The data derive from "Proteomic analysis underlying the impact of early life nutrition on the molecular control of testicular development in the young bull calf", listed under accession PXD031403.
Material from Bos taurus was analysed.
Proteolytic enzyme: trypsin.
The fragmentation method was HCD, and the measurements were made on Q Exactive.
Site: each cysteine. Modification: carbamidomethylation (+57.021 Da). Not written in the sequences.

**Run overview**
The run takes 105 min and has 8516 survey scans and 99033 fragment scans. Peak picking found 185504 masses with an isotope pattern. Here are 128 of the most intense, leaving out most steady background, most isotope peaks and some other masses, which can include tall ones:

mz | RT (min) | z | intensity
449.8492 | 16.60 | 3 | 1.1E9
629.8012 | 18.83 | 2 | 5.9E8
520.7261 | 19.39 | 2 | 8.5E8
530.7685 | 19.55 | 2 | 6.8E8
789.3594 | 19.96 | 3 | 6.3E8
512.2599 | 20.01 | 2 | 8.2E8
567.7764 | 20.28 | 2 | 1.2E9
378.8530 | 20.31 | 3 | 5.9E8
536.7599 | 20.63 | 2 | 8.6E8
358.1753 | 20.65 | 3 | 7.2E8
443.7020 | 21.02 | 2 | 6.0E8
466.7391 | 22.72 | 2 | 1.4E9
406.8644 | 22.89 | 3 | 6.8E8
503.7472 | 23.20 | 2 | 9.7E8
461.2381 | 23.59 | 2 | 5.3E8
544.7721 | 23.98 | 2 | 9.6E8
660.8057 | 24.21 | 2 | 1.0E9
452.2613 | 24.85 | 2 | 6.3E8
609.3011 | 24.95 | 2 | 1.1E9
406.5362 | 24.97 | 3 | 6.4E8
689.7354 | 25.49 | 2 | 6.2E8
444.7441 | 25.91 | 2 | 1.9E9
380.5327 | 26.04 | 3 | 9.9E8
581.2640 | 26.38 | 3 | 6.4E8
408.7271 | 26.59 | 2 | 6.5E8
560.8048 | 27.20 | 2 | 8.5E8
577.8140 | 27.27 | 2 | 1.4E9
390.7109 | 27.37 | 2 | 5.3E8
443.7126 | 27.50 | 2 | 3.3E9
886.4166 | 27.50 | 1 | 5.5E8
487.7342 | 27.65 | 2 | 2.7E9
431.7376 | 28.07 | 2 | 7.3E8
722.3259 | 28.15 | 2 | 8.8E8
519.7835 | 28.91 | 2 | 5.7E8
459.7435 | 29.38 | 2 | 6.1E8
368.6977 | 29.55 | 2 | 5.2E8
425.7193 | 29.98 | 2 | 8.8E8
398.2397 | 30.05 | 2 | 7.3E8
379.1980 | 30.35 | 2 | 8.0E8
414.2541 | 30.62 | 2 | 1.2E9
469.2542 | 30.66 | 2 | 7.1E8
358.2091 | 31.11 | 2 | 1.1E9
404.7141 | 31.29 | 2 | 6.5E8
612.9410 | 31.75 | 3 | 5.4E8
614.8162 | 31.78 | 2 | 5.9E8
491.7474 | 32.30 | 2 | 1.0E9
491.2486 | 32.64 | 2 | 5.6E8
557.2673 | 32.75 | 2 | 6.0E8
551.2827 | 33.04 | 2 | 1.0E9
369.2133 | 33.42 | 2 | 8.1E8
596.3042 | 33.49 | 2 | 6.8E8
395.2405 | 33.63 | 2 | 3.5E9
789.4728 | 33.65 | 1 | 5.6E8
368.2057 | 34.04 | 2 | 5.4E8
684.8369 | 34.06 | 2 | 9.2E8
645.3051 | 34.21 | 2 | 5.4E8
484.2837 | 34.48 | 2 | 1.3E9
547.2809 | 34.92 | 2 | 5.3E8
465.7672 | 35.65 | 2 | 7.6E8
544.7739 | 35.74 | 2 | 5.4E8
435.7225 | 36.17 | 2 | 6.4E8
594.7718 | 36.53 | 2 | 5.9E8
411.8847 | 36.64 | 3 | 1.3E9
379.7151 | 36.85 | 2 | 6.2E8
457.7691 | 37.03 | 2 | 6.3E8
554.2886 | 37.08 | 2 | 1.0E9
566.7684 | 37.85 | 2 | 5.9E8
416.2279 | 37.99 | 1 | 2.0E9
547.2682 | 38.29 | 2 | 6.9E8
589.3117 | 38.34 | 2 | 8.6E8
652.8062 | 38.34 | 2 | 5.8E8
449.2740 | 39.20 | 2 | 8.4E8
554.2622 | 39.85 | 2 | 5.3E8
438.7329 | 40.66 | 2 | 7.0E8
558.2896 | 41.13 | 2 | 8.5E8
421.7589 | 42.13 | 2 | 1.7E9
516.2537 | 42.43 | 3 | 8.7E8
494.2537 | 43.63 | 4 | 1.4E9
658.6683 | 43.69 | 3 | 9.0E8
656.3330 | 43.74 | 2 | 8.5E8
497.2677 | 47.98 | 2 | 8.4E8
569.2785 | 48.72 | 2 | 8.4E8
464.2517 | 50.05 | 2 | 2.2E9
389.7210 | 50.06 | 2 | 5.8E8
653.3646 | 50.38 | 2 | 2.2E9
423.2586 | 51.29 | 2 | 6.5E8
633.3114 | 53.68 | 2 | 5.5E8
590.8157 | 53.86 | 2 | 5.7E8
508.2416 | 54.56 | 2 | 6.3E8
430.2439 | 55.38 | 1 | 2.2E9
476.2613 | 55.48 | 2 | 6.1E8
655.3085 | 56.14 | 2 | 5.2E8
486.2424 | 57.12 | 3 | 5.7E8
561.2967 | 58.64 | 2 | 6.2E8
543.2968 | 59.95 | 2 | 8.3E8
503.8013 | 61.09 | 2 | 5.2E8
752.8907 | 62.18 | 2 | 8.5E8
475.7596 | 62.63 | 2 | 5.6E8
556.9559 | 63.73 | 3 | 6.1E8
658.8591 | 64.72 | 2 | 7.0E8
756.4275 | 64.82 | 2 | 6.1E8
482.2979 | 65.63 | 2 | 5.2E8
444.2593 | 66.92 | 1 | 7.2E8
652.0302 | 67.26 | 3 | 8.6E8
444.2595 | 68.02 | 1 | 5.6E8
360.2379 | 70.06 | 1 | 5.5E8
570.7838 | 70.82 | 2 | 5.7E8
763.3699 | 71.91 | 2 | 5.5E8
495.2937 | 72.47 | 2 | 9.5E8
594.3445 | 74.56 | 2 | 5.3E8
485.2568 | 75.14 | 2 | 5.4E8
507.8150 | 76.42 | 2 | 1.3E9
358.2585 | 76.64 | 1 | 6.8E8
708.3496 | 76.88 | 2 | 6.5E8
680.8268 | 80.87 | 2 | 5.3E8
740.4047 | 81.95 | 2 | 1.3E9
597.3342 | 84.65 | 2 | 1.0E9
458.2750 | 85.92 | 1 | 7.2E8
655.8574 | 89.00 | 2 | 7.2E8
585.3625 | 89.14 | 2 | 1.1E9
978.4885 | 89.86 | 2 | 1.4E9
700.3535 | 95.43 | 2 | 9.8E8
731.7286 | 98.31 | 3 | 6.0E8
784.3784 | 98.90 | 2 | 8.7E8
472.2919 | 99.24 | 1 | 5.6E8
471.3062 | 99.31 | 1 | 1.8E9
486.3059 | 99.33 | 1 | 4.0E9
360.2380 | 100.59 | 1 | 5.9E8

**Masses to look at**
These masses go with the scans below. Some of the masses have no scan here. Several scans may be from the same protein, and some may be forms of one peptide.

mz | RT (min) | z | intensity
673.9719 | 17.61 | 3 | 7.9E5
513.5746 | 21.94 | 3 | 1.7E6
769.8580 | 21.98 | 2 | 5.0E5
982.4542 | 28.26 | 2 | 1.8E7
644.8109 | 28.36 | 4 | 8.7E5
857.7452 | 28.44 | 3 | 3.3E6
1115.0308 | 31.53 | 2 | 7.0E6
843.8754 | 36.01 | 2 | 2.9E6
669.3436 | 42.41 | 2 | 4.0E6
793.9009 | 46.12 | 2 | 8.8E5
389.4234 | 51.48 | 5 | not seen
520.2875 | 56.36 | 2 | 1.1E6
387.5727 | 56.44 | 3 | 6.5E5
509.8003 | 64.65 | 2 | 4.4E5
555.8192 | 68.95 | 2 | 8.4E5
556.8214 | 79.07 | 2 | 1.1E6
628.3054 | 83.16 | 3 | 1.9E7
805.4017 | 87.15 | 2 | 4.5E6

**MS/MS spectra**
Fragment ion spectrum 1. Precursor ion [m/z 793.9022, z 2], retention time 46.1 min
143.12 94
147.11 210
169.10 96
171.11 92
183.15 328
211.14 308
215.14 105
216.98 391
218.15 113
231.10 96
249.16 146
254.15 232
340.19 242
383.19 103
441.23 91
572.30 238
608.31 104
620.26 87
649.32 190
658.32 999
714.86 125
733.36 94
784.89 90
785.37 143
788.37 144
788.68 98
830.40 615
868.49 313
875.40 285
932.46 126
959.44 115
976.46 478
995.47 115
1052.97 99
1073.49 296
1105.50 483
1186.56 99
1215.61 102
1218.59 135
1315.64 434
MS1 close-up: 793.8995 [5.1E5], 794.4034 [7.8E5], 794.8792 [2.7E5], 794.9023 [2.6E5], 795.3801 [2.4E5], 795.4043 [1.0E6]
Shortlist: {"ASLPLETSESPQEAK": "99%"}
Peak assignments: y1 = 147.11; y2 = 218.15; y5 = 572.30; y7 = 788.37; y8 = 875.40; y9 = 976.46; y10 = 1105.50; y11 = 1218.59; y12 = 1315.64; y12++ = 658.32; y13++ = 714.86; y9-NH3 = 959.44; y12-H2O++ = 649.32; b3-H2O = 254.15; parent-H2O++ = 784.89; internal LP-CO = 183.15; internal LP = 211.14; internal ET = 231.10; internal PLE = 340.19

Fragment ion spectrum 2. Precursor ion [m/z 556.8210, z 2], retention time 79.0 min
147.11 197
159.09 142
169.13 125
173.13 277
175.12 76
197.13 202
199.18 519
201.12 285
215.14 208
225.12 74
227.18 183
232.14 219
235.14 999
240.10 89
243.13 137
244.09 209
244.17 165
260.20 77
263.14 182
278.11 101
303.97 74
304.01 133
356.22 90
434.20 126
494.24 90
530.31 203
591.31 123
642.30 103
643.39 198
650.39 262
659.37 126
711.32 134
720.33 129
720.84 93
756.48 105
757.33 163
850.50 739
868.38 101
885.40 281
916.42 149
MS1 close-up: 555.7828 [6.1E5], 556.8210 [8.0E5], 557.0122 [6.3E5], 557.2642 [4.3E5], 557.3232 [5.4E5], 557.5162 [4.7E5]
Shortlist: {"YVTVYNLIK": "99%"}
Peak assignments: y1 = 147.11; y2 = 260.20; y4++ = 244.17; y5 = 650.39; y7 = 850.50; b2 = 263.14; a2 = 235.14

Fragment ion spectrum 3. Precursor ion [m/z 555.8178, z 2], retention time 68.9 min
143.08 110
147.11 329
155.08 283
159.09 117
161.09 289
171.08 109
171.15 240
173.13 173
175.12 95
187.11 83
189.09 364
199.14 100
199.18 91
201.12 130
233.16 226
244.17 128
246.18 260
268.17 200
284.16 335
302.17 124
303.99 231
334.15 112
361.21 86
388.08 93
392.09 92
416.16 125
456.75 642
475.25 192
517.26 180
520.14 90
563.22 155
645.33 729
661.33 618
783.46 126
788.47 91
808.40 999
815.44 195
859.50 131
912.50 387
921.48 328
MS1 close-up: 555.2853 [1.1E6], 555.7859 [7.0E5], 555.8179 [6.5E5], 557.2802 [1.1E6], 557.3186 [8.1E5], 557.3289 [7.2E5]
Shortlist: {"VVPGLPSGWAK": "90%"}
Peak assignments: y1 = 147.11; y6 = 645.33; y8 = 815.44; y9 = 912.50; y9++ = 456.75; b2 = 199.14; y2-NH3 = 201.12; a2 = 171.15; internal PGL = 268.17; imm. W = 159.09
Likely also present: TSIFWNDVK [z=2] - b2 = 189.09; y2 = 246.18; b3 = 302.17; y3 = 361.21; y4 = 475.25; y5 = 661.33; y6 = 808.40; y7 = 921.48

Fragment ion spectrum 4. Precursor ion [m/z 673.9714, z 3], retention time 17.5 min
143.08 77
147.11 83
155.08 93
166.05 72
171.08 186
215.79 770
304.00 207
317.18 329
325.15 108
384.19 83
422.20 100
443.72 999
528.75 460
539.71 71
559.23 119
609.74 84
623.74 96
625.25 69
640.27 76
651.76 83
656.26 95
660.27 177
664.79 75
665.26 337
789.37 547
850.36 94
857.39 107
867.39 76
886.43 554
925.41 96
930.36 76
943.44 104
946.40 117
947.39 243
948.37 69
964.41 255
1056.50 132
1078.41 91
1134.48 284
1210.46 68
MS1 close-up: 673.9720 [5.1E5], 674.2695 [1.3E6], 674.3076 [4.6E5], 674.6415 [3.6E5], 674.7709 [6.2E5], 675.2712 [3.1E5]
Shortlist: {"GPP[Oxidation]GPP[Oxidation]GSNGNP[Oxidation]GPP[Oxidation]GSSGAP[Oxidation]GK": "30%", "GP[Oxidation]PGPP[Oxidation]GSNGNP[Oxidation]GPP[Oxidation]GSSGAP[Oxidation]GK": "10%", "anything else": "60%"}
Peak assignments under the best match: y1 = 147.11; y3 = 317.18; y9 = 789.37; y10 = 886.43; y10++ = 443.72; y11 = 943.44; y12 = 1056.50; y12++ = 528.75; b2 = 155.08; b4 = 325.15; b5 = 422.20; b11 = 964.41; b13 = 1134.48; b11-H2O = 946.40; b11-NH3 = 947.39; internal P[Oxidation]G-CO = 143.08; internal P[Oxidation]G = 171.08

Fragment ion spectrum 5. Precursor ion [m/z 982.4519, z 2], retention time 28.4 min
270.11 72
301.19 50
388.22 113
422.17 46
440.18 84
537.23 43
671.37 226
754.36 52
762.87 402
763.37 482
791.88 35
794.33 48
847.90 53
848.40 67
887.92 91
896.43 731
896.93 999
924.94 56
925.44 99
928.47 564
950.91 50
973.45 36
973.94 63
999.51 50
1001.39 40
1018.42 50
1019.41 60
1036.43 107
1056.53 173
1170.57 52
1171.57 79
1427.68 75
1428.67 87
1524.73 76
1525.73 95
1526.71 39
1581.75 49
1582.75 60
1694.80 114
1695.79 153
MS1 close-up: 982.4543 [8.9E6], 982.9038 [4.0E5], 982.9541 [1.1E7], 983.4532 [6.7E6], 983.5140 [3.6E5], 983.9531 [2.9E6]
Shortlist: {"DGPP[Oxidation]GPP[Oxidation]GSNGAP[Oxidation]GSP[Oxidation]GISGPK": "75%", "anything else": "25%"}
Peak assignments: y3 = 301.19; y4 = 388.22; y7 = 671.37; y10 = 928.47; y11 = 999.51; y12 = 1056.53; y13 = 1170.57; y16 = 1427.68; y17 = 1524.73; y17++ = 762.87; y18 = 1581.75; y19 = 1694.80; y19++ = 847.90; y20++ = 896.43; y21++ = 924.94; b3 = 270.11; b5 = 440.18; b6 = 537.23; b9 = 794.33; b12 = 1036.43; y17-NH3++ = 754.36; y20-NH3++ = 887.92; b5-H2O = 422.17; b12-H2O = 1018.42; b12-NH3 = 1019.41; parent-H2O++ = 973.45; parent-NH3++ = 973.94; y17++ isotope = 763.37; y19++ isotope = 848.40; y20++ isotope = 896.93; y21++ isotope = 925.44; y17 isotope = 1525.73; y18 isotope = 1582.75; y19 isotope = 1695.79

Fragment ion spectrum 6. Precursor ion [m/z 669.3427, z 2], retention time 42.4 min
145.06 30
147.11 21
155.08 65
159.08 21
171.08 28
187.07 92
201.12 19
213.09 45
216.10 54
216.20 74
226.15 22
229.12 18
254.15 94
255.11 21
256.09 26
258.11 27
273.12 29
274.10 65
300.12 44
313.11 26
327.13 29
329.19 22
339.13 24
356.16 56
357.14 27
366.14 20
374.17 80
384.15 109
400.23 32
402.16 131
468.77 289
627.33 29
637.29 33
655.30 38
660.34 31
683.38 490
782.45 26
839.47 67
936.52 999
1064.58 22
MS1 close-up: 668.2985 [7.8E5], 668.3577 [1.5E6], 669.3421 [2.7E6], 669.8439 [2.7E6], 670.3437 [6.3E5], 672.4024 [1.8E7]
Shortlist: {"GESGAPGVP[Oxidation]GIAGPR": "70%", "anything else": "30%"}
Peak assignments: y3 = 329.19; y4 = 400.23; y7 = 683.38; y8 = 782.45; y9 = 839.47; y10 = 936.52; y10++ = 468.77; y12 = 1064.58; b2 = 187.07; b3 = 274.10; b5 = 402.16; b8 = 655.30; b3-H2O = 256.09; b4-H2O = 313.11; b5-H2O = 384.15; b8-H2O = 637.29; a2 = 159.08; a5 = 374.17; parent-H2O++ = 660.34; internal SG = 145.06; internal PG = 155.08; internal P[Oxidation]G = 171.08; internal SGA = 216.10; internal PGV = 254.15

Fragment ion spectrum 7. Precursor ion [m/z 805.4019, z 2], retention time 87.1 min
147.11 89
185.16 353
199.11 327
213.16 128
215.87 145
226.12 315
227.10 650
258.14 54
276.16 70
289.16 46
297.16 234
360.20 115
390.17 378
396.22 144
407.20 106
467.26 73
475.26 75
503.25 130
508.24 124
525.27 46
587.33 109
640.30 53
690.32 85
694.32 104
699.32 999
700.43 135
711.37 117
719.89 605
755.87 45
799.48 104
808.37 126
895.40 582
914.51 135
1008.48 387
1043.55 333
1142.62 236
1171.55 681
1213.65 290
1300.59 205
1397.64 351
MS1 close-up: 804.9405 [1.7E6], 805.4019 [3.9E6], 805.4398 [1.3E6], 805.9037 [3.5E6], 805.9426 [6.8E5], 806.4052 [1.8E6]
Shortlist: {"VLPEYLSNWTMEK": "99%"}
Peak assignments: y1 = 147.11; y2 = 276.16; y3 = 407.20; y4 = 508.24; y5 = 694.32; y6 = 808.37; y7 = 895.40; y8 = 1008.48; y9 = 1171.55; y10 = 1300.59; y11 = 1397.64; y11++ = 699.32; y12++ = 755.87; b2 = 213.16; y2-H2O = 258.14; y3-NH3 = 390.17; y11-H2O++ = 690.32; a2 = 185.16; internal PE-CO = 199.11; internal PE = 227.10; internal LPEY = 503.25
Likely also present: VAPQAVEDVLNIANR [z=2] - y2 = 289.16; y3 = 360.20; b4 = 396.22; b5 = 467.26; y5 = 587.33; y7 = 799.48; y8 = 914.51; y9 = 1043.55; y10 = 1142.62; y11 = 1213.65

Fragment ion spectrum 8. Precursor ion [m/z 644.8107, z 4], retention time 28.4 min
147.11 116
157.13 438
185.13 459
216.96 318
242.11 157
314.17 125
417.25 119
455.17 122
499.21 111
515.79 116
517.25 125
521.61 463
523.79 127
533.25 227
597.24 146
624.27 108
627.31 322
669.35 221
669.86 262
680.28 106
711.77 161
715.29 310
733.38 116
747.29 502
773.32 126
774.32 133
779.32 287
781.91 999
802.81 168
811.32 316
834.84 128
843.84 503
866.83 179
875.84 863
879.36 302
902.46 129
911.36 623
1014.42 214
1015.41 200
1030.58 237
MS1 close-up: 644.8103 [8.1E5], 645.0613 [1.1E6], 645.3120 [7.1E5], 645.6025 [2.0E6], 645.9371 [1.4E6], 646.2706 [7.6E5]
Shortlist: {"GDRGENGSP[Oxidation]GAPGAP[Oxidation]GHPGPPGPVGPAGK": "30%", "anything else": "70%"}
Peak assignments: y1 = 147.11; y12 = 1030.58; y12++ = 515.79; y15++ = 669.35; y17++ = 733.38; y18++ = 781.91; y18+++ = 521.61; y21++ = 902.46; b8 = 773.32; b11 = 1014.42; b11-NH3++ = 499.21; internal P[Oxidation]GA = 242.11; internal PGAP[Oxidation]GH = 533.25; y15++ isotope = 669.86

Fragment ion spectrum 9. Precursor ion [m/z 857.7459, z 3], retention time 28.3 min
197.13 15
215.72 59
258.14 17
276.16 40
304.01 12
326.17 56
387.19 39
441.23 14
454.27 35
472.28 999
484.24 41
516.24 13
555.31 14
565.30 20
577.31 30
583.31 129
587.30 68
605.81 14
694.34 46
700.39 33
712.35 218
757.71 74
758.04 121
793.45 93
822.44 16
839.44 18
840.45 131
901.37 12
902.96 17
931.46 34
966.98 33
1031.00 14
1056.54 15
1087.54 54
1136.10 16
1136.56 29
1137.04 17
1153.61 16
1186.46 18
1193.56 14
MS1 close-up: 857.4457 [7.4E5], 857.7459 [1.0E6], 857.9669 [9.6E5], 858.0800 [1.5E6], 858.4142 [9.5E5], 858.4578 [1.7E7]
Shortlist: {"GEGGPP[Oxidation]GAAGPAGGSGPAGPP[Oxidation]GP[Oxidation]QGVKGER": "35%", "anything else": "65%"}
Peak assignments: y10 = 1056.54; y11 = 1153.61; y11++ = 577.31; y12++ = 605.81; y20++ = 902.96; y21++ = 931.46; y22++ = 966.98; y24++ = 1031.00; y25++ = 1087.54; y11-NH3 = 1136.56

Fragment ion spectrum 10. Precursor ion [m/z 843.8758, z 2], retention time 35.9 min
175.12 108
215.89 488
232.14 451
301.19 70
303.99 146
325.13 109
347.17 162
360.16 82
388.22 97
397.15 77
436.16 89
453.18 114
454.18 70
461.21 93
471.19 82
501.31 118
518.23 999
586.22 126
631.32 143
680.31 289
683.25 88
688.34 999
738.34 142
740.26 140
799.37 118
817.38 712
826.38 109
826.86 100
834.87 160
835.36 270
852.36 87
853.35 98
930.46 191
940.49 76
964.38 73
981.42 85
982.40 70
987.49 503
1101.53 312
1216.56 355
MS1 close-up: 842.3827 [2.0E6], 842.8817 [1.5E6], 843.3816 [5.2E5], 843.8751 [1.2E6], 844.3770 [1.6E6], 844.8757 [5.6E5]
Shortlist: {"GGGGGGQDNGLEGLGNDGR": "99%"}
Peak assignments: y1 = 175.12; y2 = 232.14; y3 = 347.17; y4 = 461.21; y5 = 518.23; y6 = 631.32; y7 = 688.34; y8 = 817.38; y9 = 930.46; y10 = 987.49; y11 = 1101.53; y12 = 1216.56; b7 = 471.19; b8 = 586.22; y8-H2O = 799.37; b6-H2O = 325.13; b7-H2O = 453.18; b10-NH3 = 740.26; b11-H2O = 852.36; parent-H2O++ = 834.87; parent-NH3++ = 835.36

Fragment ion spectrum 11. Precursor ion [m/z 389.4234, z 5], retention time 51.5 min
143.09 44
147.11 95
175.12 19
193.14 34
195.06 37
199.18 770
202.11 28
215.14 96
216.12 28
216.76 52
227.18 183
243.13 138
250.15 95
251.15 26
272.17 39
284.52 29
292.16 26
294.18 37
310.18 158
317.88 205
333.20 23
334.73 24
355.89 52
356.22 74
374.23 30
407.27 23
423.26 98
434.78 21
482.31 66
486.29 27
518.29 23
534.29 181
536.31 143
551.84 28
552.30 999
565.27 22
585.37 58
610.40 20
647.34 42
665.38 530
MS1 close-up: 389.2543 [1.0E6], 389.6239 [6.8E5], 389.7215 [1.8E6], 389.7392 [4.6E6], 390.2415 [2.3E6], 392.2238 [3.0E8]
Shortlist: {"ILHGEQYLELHKPIPR": "90%"}
Peak assignments: y1 = 175.12; y2 = 272.17; y4 = 482.31; y5 = 610.40; y6++ = 374.23; y9++ = 551.84; b2 = 227.18; y8-H2O++ = 486.29; a2 = 199.18; internal LEL = 356.22

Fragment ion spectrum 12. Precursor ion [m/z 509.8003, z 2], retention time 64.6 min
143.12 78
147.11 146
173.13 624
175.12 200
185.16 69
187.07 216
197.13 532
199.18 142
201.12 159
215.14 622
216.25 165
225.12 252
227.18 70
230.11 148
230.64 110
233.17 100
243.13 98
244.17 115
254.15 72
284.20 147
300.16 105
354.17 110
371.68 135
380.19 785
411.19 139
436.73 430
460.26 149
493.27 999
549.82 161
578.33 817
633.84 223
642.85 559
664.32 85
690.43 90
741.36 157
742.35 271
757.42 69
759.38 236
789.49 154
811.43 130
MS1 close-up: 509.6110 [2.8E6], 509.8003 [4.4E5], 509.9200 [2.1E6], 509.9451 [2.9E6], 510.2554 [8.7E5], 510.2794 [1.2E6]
Shortlist: {"TQVSVFLPK": "90%"}
Peak assignments: y1 = 147.11; y2 = 244.17; y7 = 789.49; b2 = 230.11; b7-H2O = 757.42

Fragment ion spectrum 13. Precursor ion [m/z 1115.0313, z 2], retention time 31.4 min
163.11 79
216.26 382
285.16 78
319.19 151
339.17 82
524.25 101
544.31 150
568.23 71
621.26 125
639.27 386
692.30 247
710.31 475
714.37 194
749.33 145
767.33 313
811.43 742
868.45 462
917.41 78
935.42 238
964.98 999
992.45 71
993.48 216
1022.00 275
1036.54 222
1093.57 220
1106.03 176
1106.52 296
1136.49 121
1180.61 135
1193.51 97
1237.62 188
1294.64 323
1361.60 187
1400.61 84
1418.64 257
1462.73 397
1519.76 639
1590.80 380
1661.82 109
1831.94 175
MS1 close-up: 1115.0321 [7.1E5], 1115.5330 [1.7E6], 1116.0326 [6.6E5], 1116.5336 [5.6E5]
Shortlist: none found

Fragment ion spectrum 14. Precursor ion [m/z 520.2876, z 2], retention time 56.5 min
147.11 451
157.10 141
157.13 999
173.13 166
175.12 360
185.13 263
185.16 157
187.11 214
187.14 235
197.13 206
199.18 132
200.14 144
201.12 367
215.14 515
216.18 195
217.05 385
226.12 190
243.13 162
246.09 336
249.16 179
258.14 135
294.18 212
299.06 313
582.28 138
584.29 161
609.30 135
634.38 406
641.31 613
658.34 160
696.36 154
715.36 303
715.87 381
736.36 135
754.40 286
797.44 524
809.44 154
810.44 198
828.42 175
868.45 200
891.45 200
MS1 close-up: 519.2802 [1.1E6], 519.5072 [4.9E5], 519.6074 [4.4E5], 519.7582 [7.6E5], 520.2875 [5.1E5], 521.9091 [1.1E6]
Shortlist: {"ELYLSSSLK": "90%"}
Peak assignments: y1 = 147.11; y6 = 634.38; y7 = 797.44; b2 = 243.13; a2 = 215.14

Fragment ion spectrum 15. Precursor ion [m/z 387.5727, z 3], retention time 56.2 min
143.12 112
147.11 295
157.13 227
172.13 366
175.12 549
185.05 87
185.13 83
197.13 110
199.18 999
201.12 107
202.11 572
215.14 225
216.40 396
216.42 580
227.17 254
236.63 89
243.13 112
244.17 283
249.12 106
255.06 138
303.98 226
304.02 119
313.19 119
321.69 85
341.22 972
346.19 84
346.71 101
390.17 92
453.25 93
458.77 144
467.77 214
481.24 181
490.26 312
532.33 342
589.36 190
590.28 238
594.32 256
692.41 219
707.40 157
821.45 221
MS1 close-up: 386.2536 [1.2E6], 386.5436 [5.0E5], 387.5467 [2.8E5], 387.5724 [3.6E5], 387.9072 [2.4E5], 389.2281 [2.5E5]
Shortlist: {"LLLETHLPPK": "99%"}
Peak assignments: y1 = 147.11; y2 = 244.17; y3 = 341.22; y6 = 692.41; y6++ = 346.71; y7 = 821.45; y8++ = 467.77; b2 = 227.17; b6 = 707.40; y8-H2O++ = 458.77; a2 = 199.18; internal LETH = 481.24

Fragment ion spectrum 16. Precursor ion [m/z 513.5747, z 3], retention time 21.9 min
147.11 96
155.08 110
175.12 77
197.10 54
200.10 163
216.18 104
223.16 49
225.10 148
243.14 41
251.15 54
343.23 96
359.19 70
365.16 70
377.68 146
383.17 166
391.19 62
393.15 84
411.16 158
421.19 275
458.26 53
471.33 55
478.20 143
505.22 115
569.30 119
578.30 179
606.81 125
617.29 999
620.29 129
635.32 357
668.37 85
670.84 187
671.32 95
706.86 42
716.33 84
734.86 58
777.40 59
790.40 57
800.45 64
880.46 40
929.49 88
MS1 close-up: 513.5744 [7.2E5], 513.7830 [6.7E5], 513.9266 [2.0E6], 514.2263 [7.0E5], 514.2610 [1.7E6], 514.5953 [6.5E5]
Shortlist: {"HEGPGPSSGITDQEK": "90%"}
Peak assignments: y1 = 147.11; y5 = 620.29; y7 = 790.40; b5 = 478.20
Likely also present: LRPSDVPDK [z=2] - y3 = 359.19; y4 = 458.26; b5 = 569.30; b6 = 668.37; b8 = 880.46

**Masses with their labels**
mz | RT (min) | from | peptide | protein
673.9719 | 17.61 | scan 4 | GPP[Oxidation]GPP[Oxidation]GSNGNP[Oxidation]GPP[Oxidation]GSSGAP[Oxidation]GK (only a guess) | COL3A1, if the peptide is right
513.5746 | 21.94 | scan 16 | HEGPGPSSGITDQEK | CNOT10
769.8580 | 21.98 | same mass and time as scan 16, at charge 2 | HEGPGPSSGITDQEK | CNOT10
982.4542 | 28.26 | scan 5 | DGPP[Oxidation]GPP[Oxidation]GSNGAP[Oxidation]GSP[Oxidation]GISGPK (uncertain) | COL3A1, if the peptide is right
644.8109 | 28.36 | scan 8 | GDRGENGSP[Oxidation]GAPGAP[Oxidation]GHPGPPGPVGPAGK (only a guess) | COL3A1, if the peptide is right
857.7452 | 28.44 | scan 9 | GEGGPP[Oxidation]GAAGPAGGSGPAGPP[Oxidation]GP[Oxidation]QGVKGER (only a guess) | COL3A1, if the peptide is right
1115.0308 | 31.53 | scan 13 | not assigned | -
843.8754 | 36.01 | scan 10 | GGGGGGQDNGLEGLGNDGR | SNRNP70
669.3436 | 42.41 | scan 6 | GESGAPGVP[Oxidation]GIAGPR (uncertain) | COL3A1, if the peptide is right
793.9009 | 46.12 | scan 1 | ASLPLETSESPQEAK | IP6K1
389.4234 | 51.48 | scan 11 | ILHGEQYLELHKPIPR | HSD17B4
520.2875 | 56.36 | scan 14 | ELYLSSSLK | USP8
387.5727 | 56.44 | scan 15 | LLLETHLPPK | NOP56
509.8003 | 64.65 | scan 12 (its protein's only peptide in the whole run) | TQVSVFLPK | SERPINB9 (rests on one peptide)
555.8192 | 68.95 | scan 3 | VVPGLPSGWAK | USP8
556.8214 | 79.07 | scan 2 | YVTVYNLIK | USP8
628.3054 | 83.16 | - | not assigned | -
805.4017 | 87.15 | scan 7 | VLPEYLSNWTMEK | AIFM1

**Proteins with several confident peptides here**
- Scans 2, 3 and 14: 3 peptides of Ubiquitin carboxyl-terminal hydrolase 8 (USP8, Q0IIM6). These scans cover residues 10-18, 66-74 and 614-624 of its 1085 residues.